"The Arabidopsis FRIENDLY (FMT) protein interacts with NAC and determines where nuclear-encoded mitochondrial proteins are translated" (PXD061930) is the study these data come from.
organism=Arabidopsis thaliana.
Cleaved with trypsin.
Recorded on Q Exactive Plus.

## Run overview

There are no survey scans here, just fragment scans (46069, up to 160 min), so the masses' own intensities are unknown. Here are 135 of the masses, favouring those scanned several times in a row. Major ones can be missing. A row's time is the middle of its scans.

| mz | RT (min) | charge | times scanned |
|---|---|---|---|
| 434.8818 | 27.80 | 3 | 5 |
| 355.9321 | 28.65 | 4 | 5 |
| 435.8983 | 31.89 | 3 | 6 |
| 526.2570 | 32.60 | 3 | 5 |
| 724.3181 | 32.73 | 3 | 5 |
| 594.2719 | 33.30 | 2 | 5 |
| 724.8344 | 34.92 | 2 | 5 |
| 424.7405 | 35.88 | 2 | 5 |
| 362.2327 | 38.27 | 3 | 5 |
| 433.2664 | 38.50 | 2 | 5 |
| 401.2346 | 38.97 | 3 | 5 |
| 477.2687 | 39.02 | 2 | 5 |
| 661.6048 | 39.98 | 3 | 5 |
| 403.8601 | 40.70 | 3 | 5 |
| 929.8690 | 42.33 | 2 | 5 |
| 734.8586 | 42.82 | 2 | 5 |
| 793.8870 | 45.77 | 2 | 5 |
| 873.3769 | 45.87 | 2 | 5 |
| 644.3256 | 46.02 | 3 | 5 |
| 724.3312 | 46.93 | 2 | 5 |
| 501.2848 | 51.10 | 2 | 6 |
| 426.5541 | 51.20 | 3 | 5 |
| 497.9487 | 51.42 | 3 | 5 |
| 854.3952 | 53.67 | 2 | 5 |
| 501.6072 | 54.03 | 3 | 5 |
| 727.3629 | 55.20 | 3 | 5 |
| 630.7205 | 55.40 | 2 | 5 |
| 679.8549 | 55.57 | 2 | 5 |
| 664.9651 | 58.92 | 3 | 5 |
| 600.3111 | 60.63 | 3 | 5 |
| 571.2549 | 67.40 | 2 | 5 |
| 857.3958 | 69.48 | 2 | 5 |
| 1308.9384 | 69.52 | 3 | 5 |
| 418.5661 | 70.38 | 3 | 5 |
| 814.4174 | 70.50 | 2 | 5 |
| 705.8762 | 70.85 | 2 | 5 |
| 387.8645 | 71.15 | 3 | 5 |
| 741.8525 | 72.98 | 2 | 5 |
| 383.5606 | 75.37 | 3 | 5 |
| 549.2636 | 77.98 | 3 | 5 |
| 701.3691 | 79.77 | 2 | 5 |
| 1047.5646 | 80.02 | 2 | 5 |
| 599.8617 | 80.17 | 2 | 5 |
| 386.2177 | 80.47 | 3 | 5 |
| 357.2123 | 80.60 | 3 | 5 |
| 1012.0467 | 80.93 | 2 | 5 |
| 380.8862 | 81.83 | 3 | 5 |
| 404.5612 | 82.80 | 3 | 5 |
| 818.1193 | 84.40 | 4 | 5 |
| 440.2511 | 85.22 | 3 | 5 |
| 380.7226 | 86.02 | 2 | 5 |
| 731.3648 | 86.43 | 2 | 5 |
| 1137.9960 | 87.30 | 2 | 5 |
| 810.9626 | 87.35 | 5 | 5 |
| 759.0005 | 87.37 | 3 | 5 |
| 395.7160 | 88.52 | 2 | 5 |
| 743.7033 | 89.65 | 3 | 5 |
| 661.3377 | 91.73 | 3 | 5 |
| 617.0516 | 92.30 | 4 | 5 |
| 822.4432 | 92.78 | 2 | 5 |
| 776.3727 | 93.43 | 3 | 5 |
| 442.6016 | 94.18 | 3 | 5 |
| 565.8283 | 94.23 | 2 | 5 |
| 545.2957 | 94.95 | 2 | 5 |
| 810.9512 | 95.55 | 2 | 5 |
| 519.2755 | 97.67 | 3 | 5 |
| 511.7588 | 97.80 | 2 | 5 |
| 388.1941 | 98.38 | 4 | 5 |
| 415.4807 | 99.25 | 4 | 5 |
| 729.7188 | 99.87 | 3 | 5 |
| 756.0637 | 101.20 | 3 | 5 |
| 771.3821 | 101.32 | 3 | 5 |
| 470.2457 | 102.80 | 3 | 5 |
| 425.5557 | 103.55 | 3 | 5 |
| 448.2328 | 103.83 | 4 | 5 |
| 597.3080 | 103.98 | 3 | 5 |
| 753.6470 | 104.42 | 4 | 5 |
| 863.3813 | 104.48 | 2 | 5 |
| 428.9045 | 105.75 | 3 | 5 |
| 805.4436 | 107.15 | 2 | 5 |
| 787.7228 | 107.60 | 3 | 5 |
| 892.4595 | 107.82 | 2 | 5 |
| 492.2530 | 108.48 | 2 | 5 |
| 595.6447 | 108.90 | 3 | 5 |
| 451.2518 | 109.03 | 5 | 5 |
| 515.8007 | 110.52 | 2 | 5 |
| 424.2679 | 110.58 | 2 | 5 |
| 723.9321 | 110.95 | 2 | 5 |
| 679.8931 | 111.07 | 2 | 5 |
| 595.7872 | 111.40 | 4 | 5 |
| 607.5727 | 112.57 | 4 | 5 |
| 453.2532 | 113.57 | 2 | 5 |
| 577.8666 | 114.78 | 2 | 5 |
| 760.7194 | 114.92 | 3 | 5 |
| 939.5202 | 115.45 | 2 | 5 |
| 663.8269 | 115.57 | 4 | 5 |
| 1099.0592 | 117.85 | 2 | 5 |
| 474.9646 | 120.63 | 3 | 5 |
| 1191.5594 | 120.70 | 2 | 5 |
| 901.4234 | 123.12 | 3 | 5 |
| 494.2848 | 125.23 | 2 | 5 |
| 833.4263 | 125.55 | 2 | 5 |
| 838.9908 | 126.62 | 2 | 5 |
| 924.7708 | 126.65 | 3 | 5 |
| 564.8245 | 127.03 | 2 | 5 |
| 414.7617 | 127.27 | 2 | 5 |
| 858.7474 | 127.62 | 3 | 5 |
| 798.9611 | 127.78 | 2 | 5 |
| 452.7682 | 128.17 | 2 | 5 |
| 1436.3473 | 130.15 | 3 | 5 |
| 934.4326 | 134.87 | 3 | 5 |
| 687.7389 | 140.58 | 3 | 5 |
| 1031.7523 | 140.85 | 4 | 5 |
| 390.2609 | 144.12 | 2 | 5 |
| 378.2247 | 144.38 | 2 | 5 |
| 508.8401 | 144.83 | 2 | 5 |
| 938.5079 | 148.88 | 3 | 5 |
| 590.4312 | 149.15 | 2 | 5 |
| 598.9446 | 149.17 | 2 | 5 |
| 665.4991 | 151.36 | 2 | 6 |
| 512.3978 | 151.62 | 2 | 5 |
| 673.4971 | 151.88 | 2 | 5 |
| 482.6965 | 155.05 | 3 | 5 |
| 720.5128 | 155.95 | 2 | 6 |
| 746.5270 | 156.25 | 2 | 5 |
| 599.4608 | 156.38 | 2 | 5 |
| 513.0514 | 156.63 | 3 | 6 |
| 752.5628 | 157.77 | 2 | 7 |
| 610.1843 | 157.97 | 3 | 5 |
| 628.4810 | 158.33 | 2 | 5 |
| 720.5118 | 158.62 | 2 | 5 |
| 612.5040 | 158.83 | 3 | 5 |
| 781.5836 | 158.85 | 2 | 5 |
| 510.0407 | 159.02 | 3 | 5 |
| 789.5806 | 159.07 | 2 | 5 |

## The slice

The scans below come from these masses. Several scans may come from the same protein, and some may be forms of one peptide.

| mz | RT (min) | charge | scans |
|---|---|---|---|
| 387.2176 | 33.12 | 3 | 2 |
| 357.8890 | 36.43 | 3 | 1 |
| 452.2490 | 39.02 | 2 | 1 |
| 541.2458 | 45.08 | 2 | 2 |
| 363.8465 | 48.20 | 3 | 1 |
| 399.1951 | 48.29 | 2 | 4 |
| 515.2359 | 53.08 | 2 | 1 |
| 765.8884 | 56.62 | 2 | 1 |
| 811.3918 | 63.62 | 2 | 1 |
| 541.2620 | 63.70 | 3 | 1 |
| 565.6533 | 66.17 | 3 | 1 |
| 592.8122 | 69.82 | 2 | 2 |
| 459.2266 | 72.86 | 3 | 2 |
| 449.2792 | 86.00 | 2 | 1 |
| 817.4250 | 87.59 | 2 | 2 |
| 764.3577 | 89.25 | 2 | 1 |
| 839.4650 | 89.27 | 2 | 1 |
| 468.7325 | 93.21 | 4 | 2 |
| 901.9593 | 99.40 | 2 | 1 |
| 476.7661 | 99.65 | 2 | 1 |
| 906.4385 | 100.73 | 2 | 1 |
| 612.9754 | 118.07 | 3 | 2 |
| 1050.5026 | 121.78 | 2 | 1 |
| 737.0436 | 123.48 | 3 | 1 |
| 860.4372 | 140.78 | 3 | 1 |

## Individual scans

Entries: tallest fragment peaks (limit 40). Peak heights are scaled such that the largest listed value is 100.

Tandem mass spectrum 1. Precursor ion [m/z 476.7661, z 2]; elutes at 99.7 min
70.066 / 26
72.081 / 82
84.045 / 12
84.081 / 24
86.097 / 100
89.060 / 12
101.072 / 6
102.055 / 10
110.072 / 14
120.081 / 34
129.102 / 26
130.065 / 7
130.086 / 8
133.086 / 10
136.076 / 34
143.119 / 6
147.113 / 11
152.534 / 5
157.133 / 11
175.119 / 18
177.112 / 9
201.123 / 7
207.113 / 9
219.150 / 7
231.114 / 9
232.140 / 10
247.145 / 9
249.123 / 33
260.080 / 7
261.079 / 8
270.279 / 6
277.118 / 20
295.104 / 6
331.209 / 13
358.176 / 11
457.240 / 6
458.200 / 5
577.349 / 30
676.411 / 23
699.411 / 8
Peak identities:
y1 175.12
y2 232.14
y3 331.21
y5 577.35
y6 676.41
b2 277.12
b3-H2O 358.18
b4-H2O 457.24
a1 102.06
a2 249.12
internal FV-CO 219.15
internal FV 247.15
Imm-V 72.08
Imm-E-H2O 84.05
Imm-F 120.08
Possible sequences:
  EFVVFVGR: 99%

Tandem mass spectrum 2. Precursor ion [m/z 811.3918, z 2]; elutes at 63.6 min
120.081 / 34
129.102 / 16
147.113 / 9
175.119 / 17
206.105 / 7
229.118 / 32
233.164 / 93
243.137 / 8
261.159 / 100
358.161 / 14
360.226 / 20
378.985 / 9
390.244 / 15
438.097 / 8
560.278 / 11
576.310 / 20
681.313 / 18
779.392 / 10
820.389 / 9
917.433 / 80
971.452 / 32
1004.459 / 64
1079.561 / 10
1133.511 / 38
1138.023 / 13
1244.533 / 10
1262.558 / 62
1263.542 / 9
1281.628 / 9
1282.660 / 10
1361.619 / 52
Peak identities:
y1 175.12
y3 390.24
y5 576.31
y7 820.39
y8 917.43
y9 1004.46
y10 1133.51
y11 1262.56
y12 1361.62
y12++ 681.31
b2 261.16
b3 360.23
y11-H2O 1244.53
a2 233.16
internal VE 229.12
internal VEE 358.16
Imm-F 120.08
Possible sequences:
  FIVEESPEDADSKR: 99%

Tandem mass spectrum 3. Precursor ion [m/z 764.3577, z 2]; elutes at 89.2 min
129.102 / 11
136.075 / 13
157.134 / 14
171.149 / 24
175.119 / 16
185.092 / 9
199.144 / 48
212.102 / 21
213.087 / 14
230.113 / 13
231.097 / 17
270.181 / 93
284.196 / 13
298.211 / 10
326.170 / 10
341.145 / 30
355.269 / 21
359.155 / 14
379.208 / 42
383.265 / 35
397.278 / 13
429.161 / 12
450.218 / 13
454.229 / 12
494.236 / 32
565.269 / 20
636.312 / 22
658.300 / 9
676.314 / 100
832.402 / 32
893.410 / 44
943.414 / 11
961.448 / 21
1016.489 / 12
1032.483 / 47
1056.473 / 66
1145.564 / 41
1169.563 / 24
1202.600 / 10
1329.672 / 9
Peak identities:
y1 175.12
y3 379.21
y4 494.24
y5 565.27
y6 636.31
y8 893.41
y9 1056.47
y10 1169.56
b3 230.11
b4 359.16
b3-H2O 212.10
b4-H2O 341.15
b5-H2O 454.23
Imm-Y 136.08
Possible sequences:
  GATELYEQAAN(+0.98)GFR: 99%

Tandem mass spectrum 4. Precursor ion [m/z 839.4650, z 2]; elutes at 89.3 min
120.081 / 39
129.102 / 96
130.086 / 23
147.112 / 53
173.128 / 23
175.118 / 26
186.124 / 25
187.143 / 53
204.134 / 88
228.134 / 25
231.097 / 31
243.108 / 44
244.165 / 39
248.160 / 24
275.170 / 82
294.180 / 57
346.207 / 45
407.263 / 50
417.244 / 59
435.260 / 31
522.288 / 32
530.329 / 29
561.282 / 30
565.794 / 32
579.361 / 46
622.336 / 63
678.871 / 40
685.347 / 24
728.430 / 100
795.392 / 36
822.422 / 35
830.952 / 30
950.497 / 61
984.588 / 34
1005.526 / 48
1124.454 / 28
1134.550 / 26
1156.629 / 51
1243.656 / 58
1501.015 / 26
Peak identities:
y1 147.11
y2 204.13
y3 275.17
y4 346.21
y5 417.24
y6 530.33
y8 728.43
y10 984.59
y12 1156.63
y13 1243.66
y13++ 622.34
y14++ 678.87
b4 435.26
b5 522.29
b8 822.42
b9 950.50
y1-H2O 129.10
y1-NH3 130.09
y2-H2O 186.12
b11-H2O++ 565.79
a3 294.18
a4 407.26
prec-NH3++ 830.95
Possible sequences:
  (-17.03)-QPILSGDKQPTLAAAGK: 99%

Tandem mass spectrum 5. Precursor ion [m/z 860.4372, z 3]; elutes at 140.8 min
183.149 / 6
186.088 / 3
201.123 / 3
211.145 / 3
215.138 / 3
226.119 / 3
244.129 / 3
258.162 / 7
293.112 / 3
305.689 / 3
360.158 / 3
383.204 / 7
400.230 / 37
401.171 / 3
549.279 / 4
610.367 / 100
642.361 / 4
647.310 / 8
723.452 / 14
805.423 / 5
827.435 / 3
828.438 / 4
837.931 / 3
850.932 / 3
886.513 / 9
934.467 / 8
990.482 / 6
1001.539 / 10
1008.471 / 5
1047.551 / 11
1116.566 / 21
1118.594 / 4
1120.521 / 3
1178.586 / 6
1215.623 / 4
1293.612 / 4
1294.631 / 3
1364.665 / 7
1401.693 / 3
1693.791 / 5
Peak identities:
y3 400.23
y5 610.37
y5++ 305.69
y6 723.45
y7 886.51
y8 1001.54
y9 1116.57
y10 1215.62
y12 1401.69
b5 642.36
b6 805.42
b7 934.47
b8 1047.55
b9 1178.59
b10 1293.61
b10++ 647.31
b11 1364.67
b14 1693.79
y3-NH3 383.20
a2 258.16
internal IP-CO 183.15
internal IP 211.15
internal PQ 226.12
internal DK 244.13
internal YE 293.11
internal LMD 360.16
Possible sequences:
  WVDKIYELMDAVDDYIPIPQR: 99%

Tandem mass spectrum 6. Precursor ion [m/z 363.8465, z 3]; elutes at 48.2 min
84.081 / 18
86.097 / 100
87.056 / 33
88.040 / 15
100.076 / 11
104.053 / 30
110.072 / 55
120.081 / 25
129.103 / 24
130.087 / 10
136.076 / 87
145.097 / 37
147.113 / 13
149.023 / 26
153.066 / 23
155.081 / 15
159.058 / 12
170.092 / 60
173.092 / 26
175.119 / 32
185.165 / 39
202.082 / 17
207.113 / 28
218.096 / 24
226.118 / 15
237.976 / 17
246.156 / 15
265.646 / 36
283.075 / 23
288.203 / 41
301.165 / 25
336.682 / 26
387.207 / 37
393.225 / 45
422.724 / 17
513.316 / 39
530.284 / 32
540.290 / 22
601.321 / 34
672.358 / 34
Peak identities:
y1 175.12
y2 246.16
y3 393.23
y4 530.28
y4++ 265.65
y5 601.32
y5++ 301.17
y6 672.36
y6++ 336.68
y7++ 387.21
y8++ 422.72
a1 87.06
a2 218.10
internal AT-CO 145.10
internal AT-H2O 155.08
internal AT 173.09
Imm-M 104.05
Imm-H 110.07
Imm-F 120.08
Possible sequences:
  NMATAAHFAR: 99%

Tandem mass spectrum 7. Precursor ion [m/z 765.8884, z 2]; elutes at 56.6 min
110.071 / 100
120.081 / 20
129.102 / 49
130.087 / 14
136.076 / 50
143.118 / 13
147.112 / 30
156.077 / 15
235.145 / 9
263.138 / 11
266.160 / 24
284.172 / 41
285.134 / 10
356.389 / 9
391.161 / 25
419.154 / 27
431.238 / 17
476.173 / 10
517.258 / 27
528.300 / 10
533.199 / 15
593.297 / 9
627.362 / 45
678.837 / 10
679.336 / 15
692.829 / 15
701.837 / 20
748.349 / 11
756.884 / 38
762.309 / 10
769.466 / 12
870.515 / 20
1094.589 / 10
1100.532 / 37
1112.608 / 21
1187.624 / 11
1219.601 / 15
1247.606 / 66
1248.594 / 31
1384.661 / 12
Peak identities: -
Possible sequences: none found

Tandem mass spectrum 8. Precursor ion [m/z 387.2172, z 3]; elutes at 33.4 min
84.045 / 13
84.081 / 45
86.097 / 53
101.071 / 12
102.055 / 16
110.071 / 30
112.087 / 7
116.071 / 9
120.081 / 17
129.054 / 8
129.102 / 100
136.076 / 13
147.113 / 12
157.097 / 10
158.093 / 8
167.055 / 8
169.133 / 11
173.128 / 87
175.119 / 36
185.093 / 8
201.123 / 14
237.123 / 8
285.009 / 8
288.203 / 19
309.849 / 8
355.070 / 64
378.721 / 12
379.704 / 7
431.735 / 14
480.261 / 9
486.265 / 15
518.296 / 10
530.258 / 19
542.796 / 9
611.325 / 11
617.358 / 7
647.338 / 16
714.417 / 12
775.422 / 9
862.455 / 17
Peak identities:
y1 175.12
y2 288.20
y4 518.30
y5 647.34
y7 862.46
y7++ 431.74
y8++ 480.26
b2 201.12
y1-NH3 158.09
y6-NH3++ 379.70
a2 173.13
Imm-E-H2O 84.05
Imm-K-NH3 84.08
Imm-L/I 86.10
Imm-E 102.06
Imm-R-NH3 112.09
Possible sequences:
  TVPSKEETLR: 99%

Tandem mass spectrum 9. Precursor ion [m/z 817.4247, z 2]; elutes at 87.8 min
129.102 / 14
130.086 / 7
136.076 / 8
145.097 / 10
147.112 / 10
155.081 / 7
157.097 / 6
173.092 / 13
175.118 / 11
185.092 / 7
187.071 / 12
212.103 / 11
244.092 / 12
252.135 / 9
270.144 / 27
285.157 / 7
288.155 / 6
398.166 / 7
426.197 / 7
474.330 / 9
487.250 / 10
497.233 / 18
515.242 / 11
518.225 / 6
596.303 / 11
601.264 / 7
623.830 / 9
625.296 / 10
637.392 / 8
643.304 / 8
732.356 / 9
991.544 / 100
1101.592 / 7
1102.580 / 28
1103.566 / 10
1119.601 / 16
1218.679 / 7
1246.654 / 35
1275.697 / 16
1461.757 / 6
Peak identities:
y1 147.11
y4 474.33
y5 637.39
y8 991.54
y9 1119.60
y10 1218.68
y11 1275.70
y13 1461.76
b2 173.09
b6 515.24
b7 643.30
y1-H2O 129.10
y1-NH3 130.09
y9-H2O 1101.59
y9-NH3 1102.58
b2-H2O 155.08
b3-H2O 212.10
b5-H2O 398.17
b6-H2O 497.23
b7-H2O 625.30
a2 145.10
a6 487.25
internal GV 157.10
internal GE 187.07
internal GEG 244.09
internal GVQ 285.16
internal PQEY 518.23
internal PQEYTL 732.36
Imm-Y 136.08
Possible sequences:
  ATGEGVQPQEYTLIK: 99%

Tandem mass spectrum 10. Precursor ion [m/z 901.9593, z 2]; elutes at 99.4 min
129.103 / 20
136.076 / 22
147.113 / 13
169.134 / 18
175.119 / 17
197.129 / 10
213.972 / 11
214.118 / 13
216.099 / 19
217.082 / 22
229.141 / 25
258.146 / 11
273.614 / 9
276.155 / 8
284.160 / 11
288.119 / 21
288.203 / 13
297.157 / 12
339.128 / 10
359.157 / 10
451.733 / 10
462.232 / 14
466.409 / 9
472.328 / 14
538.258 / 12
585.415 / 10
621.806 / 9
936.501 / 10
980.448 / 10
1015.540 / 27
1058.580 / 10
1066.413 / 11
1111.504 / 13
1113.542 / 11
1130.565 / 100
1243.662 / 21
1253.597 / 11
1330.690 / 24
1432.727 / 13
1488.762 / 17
Peak identities:
y1 175.12
y2 288.20
y4 472.33
y5 585.42
y9 1015.54
y10 1130.57
y11 1243.66
y12 1330.69
y14 1488.76
y10-NH3 1113.54
b3-H2O 297.16
internal SQ 216.10
Possible sequences:
  VSQGTSIN(+0.98)GEEDIAIIR: 98%

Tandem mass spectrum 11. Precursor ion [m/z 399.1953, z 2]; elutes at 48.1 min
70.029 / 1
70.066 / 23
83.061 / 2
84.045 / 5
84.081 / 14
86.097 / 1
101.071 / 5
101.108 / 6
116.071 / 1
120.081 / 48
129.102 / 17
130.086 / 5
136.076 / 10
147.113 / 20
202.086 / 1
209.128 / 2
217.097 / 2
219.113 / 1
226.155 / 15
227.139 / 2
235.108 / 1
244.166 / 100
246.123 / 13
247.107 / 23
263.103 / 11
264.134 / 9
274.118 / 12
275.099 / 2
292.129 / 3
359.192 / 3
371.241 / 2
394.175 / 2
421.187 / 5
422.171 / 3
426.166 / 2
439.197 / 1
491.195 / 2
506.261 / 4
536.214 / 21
Peak identities:
y1 147.11
y2 244.17
y3 359.19
b2 235.11
b4 439.20
y1-H2O 129.10
y1-NH3 130.09
y2-H2O 226.16
y2-NH3 227.14
b2-H2O 217.10
b4-H2O 421.19
b5-H2O 536.21
Imm-P 70.07
Imm-K-NH3 84.08
Imm-K 101.11
Imm-F 120.08
Possible sequences:
  SFFGDPK: 40%
  SFGFDPK: 5%
The peaks leave doubt about the order of one residue pair.

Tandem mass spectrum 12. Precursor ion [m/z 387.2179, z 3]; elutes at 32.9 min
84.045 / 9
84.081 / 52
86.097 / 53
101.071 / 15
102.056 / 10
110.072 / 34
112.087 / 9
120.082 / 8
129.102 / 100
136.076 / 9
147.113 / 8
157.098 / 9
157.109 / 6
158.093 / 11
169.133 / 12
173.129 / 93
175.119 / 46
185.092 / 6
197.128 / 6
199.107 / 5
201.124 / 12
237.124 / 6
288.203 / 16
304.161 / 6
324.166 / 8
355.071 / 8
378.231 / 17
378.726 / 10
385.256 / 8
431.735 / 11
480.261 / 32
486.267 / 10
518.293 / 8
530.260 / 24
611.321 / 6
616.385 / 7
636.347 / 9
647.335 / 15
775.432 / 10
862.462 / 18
The same precursor as scan 8. Recurring here: that scan's b2, y1, y2, y4, y5, y7, y7++ and y8++.
Peak identities:
y1 175.12
y2 288.20
y4 518.29
y5 647.34
y6 775.43
y7 862.46
y7++ 431.74
y8++ 480.26
b2 201.12
y1-H2O 157.11
y1-NH3 158.09
a2 173.13
internal PS-CO 157.10
internal VP-CO 169.13
internal PS 185.09
internal VP 197.13
Imm-E-H2O 84.05
Imm-K-NH3 84.08
Imm-L/I 86.10
Imm-E 102.06
Imm-R-NH3 112.09
Possible sequences:
  TVPSKEETLR: 90%

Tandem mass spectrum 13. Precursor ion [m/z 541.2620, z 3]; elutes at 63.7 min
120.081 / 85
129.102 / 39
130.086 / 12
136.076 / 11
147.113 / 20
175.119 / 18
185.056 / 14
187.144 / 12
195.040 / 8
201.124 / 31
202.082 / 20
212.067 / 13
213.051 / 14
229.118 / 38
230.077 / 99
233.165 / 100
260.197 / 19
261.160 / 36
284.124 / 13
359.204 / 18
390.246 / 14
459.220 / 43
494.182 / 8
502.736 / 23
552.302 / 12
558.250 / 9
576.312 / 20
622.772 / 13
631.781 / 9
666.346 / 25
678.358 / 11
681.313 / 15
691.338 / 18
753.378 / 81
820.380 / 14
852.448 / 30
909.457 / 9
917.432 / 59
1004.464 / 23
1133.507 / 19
The same neutral mass as scan 2, at another charge and at about the same time. Shared peaks include that scan's y1, y3, y5, y7, y8, y9, y10 and y12++.
Peak identities:
y1 175.12
y3 390.25
y5 576.31
y6 691.34
y7 820.38
y8 917.43
y8++ 459.22
y9 1004.46
y9++ 502.74
y10 1133.51
y11++ 631.78
y12++ 681.31
b2 261.16
y10-H2O++ 558.25
y11-H2O++ 622.77
a2 233.17
internal VE-CO 201.12
internal VE 229.12
Imm-F 120.08
Possible sequences:
  FIVEESPEDADSKR: 99%
Apparently also in the isolation window: DNVSNYELK, charge 2, m/z 541.26; its peaks: y1 147.11, b2 230.08, y2 260.20, y4 552.30, y5 666.35, y6 753.38, y7 852.45

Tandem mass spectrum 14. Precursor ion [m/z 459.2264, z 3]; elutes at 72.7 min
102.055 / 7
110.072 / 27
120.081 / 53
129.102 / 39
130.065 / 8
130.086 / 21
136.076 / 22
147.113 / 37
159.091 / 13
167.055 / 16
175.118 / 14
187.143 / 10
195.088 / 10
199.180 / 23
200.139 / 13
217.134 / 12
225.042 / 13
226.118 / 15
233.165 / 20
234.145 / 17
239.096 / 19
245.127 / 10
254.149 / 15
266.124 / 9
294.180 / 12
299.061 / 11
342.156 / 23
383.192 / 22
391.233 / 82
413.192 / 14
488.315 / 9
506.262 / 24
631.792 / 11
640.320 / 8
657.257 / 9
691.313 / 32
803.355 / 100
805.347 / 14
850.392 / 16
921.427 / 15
Peak identities:
y1 147.11
y2 234.15
y7 850.39
y8 921.43
y11++ 631.79
y1-H2O 129.10
y1-NH3 130.09
a2 233.17
internal GHA 266.12
internal FGH 342.16
internal FGHA 413.19
Imm-E 102.06
Imm-H 110.07
Imm-F 120.08
Possible sequences:
  IFGHAFEDPQSK: 90%

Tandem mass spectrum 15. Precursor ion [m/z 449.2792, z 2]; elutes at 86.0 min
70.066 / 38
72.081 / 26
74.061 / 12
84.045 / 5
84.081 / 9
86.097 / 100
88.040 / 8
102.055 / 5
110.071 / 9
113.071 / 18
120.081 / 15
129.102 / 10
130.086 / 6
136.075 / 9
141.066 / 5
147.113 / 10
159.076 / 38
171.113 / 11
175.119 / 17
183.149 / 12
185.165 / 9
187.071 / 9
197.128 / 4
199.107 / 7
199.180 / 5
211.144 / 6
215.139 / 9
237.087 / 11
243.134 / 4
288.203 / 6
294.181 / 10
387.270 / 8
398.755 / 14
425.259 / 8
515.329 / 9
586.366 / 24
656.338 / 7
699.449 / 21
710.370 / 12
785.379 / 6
Peak identities: -
Possible sequences: no confident match

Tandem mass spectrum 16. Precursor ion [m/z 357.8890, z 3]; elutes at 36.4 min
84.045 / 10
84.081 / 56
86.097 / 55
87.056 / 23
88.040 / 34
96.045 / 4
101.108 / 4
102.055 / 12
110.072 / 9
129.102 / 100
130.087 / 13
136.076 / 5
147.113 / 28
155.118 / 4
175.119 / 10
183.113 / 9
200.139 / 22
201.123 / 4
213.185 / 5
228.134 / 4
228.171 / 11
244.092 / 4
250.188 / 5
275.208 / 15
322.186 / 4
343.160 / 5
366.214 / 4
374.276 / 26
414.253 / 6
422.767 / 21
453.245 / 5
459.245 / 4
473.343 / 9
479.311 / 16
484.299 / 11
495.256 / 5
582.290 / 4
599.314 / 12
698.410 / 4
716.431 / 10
Peak identities:
y1 147.11
y2 275.21
y3 374.28
y4 473.34
y6 716.43
y7++ 422.77
y8++ 479.31
b2 228.13
b5 599.31
y1-H2O 129.10
y1-NH3 130.09
y7-NH3++ 414.25
b4-NH3 453.25
b5-NH3 582.29
a1 87.06
a2 200.14
internal VK 228.17
internal NE 244.09
internal NEV 343.16
Imm-E-H2O 84.05
Imm-K-NH3 84.08
Imm-L/I 86.10
Imm-K 101.11
Imm-E 102.06
Possible sequences:
  NLKNEVVKK: 99%

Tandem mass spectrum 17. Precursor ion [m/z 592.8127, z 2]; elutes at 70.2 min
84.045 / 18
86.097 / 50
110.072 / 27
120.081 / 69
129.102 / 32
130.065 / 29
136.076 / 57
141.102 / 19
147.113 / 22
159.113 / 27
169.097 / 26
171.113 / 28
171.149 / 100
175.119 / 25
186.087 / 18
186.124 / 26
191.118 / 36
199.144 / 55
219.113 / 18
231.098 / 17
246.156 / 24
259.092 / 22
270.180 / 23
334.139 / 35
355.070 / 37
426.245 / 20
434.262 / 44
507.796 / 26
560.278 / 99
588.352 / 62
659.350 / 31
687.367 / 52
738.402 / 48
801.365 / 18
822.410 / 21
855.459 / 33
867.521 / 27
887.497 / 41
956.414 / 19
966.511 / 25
Peak identities:
y1 175.12
y2 246.16
y7 738.40
y8++ 426.25
y9 966.51
b2 219.11
b3 334.14
a2 191.12
Imm-Q-NH3 84.05
Imm-L/I 86.10
Imm-H 110.07
Imm-F 120.08
Possible sequences:
  AFDLGGHQIAR: 99%

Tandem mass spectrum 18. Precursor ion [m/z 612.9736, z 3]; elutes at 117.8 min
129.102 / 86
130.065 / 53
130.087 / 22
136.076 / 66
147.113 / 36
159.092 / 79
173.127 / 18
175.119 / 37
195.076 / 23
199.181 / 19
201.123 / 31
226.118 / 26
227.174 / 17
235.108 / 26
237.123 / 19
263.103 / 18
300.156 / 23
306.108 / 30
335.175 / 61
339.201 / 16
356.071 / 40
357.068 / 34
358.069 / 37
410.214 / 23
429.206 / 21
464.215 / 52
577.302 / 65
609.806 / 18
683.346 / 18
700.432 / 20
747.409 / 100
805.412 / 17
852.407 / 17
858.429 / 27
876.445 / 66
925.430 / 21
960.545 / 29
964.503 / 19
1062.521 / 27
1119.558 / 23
Peak identities:
y1 147.11
y3 335.18
y4 464.22
y5 577.30
y7 747.41
y8 876.45
y9 1062.52
y10 1119.56
y1-H2O 129.10
y1-NH3 130.09
y8-H2O 858.43
b2-NH3 195.08
internal LL-CO 199.18
internal PQ 226.12
internal LL 227.17
internal EGL 300.16
internal PQI 339.20
Imm-W 159.09
Possible sequences:
  NPQIHQGWEGLLEGMK: 99%

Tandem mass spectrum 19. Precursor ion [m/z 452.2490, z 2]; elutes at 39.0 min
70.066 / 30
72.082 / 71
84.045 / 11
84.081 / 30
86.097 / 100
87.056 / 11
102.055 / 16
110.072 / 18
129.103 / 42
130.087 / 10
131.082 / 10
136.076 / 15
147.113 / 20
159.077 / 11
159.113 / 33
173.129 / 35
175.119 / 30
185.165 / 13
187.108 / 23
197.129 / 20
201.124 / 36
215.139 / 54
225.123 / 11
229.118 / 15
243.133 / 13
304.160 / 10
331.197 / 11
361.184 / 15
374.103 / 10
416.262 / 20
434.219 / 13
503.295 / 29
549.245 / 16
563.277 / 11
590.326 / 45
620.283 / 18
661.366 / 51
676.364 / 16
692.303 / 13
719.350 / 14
Peak identities:
y1 175.12
y4 416.26
y5 503.30
y6 590.33
y7 661.37
b2 243.13
b2-H2O 225.12
a1 102.06
a2 215.14
Imm-E-H2O 84.05
Imm-L/I 86.10
Possible sequences:
  ELASSGAIR: 99%

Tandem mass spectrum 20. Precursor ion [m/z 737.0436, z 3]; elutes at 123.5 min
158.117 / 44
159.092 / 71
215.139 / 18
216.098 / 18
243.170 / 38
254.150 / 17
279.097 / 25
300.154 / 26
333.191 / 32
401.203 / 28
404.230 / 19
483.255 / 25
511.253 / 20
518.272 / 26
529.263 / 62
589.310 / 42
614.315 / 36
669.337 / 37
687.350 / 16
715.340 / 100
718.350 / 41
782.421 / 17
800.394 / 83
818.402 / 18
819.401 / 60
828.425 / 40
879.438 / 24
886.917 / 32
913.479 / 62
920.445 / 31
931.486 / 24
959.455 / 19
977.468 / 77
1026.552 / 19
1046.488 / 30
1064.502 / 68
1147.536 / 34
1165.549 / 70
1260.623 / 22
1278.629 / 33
Peak identities:
y4 518.27
b6-H2O 718.35
a2 215.14
Possible sequences:
  ELHNELQERRVASEHFSK: 35%

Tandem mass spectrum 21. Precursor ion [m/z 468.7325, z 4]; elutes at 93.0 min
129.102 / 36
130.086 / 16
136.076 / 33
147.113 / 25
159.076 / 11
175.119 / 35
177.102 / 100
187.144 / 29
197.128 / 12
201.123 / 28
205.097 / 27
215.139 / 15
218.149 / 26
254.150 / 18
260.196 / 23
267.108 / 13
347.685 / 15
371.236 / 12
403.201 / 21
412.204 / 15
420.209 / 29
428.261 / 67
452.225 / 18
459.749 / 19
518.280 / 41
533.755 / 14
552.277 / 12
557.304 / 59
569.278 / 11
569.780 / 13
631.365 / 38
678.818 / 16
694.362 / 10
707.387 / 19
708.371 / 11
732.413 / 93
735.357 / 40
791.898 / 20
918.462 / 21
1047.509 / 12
Peak identities:
y1 175.12
y3 371.24
y4 428.26
y5 557.30
y6 694.36
y6++ 347.69
y7++ 412.20
y11++ 678.82
y12++ 735.36
y13++ 791.90
b4 403.20
internal GPV 254.15
Possible sequences:
  MGTLIDRFDEHEGPVR: 99%

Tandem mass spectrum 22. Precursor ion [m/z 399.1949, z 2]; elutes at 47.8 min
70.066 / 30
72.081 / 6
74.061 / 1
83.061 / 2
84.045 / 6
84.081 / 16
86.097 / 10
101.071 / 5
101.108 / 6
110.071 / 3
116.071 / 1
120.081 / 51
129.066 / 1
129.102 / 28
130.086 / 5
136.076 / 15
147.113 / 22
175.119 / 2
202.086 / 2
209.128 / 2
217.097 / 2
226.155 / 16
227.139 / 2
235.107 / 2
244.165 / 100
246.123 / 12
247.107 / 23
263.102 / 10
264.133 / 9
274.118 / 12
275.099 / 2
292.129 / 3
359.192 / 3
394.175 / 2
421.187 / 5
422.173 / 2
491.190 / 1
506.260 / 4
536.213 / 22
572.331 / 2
Peak identities:
y1 147.11
y2 244.17
y3 359.19
b2 235.11
y1-H2O 129.10
y1-NH3 130.09
y2-H2O 226.16
y2-NH3 227.14
b2-H2O 217.10
b4-H2O 421.19
b5-H2O 536.21
Imm-P 70.07
Imm-K-NH3 84.08
Imm-K 101.11
Imm-F 120.08
Possible sequences:
  SFFGDPK: 80%
  SFGFDPK: 15%
The peaks leave doubt about the order of one residue pair.

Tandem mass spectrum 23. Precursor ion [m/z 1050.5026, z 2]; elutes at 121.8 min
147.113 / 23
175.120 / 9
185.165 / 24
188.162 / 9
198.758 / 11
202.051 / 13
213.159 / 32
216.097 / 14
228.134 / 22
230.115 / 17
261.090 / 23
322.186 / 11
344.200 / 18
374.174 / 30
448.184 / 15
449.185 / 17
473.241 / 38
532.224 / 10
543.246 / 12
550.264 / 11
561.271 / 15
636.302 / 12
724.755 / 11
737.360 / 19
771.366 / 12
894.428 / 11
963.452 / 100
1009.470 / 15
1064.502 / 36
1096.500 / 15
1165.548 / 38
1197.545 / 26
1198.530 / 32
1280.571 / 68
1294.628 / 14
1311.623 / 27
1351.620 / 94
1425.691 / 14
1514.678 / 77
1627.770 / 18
Peak identities:
y1 175.12
y2 322.19
y5 636.30
y6 737.36
y8 963.45
y9 1064.50
y10 1165.55
y11 1280.57
y12 1351.62
y13 1514.68
y14 1627.77
b2 213.16
b3 344.20
b4 473.24
a2 185.17
internal ME 261.09
internal MEL 374.17
Possible sequences:
  IVMELYADTTPETAENFR: 99%

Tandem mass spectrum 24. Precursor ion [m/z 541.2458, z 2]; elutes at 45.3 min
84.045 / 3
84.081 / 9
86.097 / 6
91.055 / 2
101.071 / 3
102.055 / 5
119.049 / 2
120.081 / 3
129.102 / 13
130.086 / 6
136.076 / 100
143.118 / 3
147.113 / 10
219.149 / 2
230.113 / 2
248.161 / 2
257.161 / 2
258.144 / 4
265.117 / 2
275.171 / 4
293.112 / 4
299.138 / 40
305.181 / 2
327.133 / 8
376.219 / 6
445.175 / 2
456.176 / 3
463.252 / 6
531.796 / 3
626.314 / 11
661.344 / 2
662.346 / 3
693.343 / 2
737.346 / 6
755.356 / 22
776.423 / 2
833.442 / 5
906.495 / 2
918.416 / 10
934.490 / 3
Peak identities:
y1 147.11
y2 275.17
y3 376.22
y4 463.25
y5 626.31
y6 755.36
y7 918.42
b2 327.13
b3 456.18
y1-H2O 129.10
y1-NH3 130.09
y2-H2O 257.16
y2-NH3 258.14
y6-H2O 737.35
a2 299.14
internal TQ 230.11
internal YE-CO 265.12
internal YE 293.11
Imm-E-H2O 84.05
Imm-K-NH3 84.08
Imm-Q 101.07
Imm-E 102.06
Imm-Y 136.08
Possible sequences:
  YYEYSTQK: 99%

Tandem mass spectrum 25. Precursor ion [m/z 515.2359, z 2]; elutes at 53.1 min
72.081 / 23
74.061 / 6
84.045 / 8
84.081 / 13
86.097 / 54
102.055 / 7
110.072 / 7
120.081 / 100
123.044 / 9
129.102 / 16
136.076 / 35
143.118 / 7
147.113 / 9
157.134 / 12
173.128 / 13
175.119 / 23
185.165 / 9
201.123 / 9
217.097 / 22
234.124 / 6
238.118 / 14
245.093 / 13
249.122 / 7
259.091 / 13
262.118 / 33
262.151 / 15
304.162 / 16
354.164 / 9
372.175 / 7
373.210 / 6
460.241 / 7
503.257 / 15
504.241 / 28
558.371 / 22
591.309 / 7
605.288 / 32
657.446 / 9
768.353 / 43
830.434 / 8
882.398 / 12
Peak identities:
y1 175.12
y2 304.16
y4 504.24
y5 605.29
y6 768.35
y7 882.40
b2 262.12
b2-NH3 245.09
a2 234.12
internal EE 259.09
Imm-T 74.06
Imm-E-H2O 84.05
Imm-E 102.06
Imm-F 120.08
Imm-Y 136.08
Possible sequences:
  FNYTAEER: 99%

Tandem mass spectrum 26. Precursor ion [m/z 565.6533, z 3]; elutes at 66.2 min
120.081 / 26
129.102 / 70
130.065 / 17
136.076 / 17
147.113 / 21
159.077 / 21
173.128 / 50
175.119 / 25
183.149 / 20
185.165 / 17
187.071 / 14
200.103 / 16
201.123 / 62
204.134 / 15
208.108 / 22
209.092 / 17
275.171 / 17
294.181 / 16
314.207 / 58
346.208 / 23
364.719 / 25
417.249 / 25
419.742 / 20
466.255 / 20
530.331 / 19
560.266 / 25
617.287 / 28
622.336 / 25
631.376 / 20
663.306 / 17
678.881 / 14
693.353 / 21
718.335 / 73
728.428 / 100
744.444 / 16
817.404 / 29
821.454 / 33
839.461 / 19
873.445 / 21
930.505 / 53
Compared with scan 4, the neutral mass is about 17.02 Da heavier. Shared peaks include scan 4's y2, y3, y4, y5, y6, y8, y13++ and y14++. Shifted by that mass: scan 4's b8 to 839.46.
Peak identities:
y1 147.11
y2 204.13
y3 275.17
y4 346.21
y5 417.25
y6 530.33
y7 631.38
y8 728.43
y8++ 364.72
y13++ 622.34
y14++ 678.88
b8 839.46
y1-H2O 129.10
y9-H2O++ 419.74
b2-H2O 208.11
b2-NH3 209.09
b7-H2O 693.35
b8-H2O 821.45
internal AAG 200.10
internal ILS 314.21
Possible sequences:
  QPILSGDKQPTLAAAGK: 99%

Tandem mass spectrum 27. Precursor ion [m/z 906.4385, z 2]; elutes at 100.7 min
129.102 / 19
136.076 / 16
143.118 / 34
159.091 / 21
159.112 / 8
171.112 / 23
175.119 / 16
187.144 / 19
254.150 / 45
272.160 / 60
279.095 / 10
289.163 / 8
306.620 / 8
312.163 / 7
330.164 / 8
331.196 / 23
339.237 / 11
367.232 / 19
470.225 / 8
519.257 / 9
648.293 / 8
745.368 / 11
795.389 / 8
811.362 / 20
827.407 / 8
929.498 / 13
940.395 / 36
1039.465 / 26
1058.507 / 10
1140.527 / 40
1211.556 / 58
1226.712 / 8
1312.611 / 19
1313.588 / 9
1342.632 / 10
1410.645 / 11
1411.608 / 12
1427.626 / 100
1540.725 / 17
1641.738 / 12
Peak identities:
y1 175.12
y2 289.16
y4 519.26
y5 648.29
y6 811.36
y7 940.40
y8 1039.47
y9 1140.53
y10 1211.56
y11 1312.61
y12 1427.63
y13 1540.73
y14 1641.74
b2 171.11
b3 272.16
b3-H2O 254.15
b4-H2O 367.23
a2 143.12
internal TIN(+0.98) 330.16
Imm-Y 136.08
Possible sequences:
  GITIN(+0.98)TATVEYETENR: 98%

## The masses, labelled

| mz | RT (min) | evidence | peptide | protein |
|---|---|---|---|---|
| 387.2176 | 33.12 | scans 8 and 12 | TVPSKEETLR | REIL1 |
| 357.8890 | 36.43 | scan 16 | NLKNEVVKK | At2g21390 (or a close relative) |
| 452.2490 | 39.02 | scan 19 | ELASSGAIR | SIT4 phosphatase-associated family protein (F4J5I0) |
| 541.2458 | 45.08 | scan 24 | YYEYSTQK | At2g21390 |
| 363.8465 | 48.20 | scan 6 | NMATAAHFAR | At2g21390 |
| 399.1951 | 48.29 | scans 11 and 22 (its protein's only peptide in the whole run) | SFFGDPK (uncertain) | At2g26740/F18A8.11 (Q944I9), if the peptide is right (rests on one peptide) |
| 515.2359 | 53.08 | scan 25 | FNYTAEER | PIR |
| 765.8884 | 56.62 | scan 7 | unassigned | - |
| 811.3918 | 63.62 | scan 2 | FIVEESPEDADSKR | SIT4 phosphatase-associated family protein (F4J5I0) |
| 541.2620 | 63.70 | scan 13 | FIVEESPEDADSKR | SIT4 phosphatase-associated family protein (F4J5I0) |
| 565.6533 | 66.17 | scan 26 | QPILSGDKQPTLAAAGK | SIT4 phosphatase-associated family protein (F4J5I0) |
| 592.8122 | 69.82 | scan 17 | AFDLGGHQIAR | SAR1A (or a close relative) |
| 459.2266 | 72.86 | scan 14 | IFGHAFEDPQSK | SIT4 phosphatase-associated family protein (F4J5I0) |
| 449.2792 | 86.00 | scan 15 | unassigned | - |
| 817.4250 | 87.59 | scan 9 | ATGEGVQPQEYTLIK | At1g09620 |
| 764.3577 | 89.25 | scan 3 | GATELYEQAAN(+0.98)GFR | GSNAP |
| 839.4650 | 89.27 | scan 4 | (-17.03)-QPILSGDKQPTLAAAGK | SIT4 phosphatase-associated family protein (F4J5I0) |
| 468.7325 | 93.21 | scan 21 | MGTLIDRFDEHEGPVR | At2g21390 (or a close relative) |
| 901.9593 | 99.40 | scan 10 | VSQGTSIN(+0.98)GEEDIAIIR | REIL1 |
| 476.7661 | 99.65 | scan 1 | EFVVFVGR | YKT61 |
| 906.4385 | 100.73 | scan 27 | GITIN(+0.98)TATVEYETENR | TUFA |
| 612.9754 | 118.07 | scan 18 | NPQIHQGWEGLLEGMK | PIR |
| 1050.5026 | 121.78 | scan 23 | IVMELYADTTPETAENFR | CYP19-1 |
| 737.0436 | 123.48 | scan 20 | ELHNELQERRVASEHFSK (only a guess) | - |
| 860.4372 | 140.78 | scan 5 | WVDKIYELMDAVDDYIPIPQR | TUFA |

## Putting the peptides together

- Scans 2, 4, 13, 14, 19 and 26: 4 peptides of SIT4 phosphatase-associated family protein (At3g45190, F4J5I0). These scans cover residues 61-74, 241-252, 357-365 and 419-435 of its 789 residues.
- Scans 5 and 27: 2 peptides of Elongation factor Tu, chloroplastic (TUFA, P17745). These scans cover residues 127-142 and 262-282 of its 476 residues.
- Scans 6, 16, 21 and 24: 4 peptides of Coatomer subunit alpha-2 (At2g21390, Q9SJT9). These scans cover residues 40-55, 342-349, 440-448 and 1110-1119 of its 1218 residues. 2 of the peptides could also come from a close relative.
- Scans 8, 10 and 12: 2 peptides of Cytoplasmic 60S subunit biogenesis factor REI1 homolog 1 (REIL1, Q8H1G5). These scans cover residues 96-112 and 361-370 of its 404 residues.
- Scans 18 and 25: 2 peptides of Protein PIR (PIR, Q5S2C3). These scans cover residues 451-458 and 1211-1226 of its 1282 residues.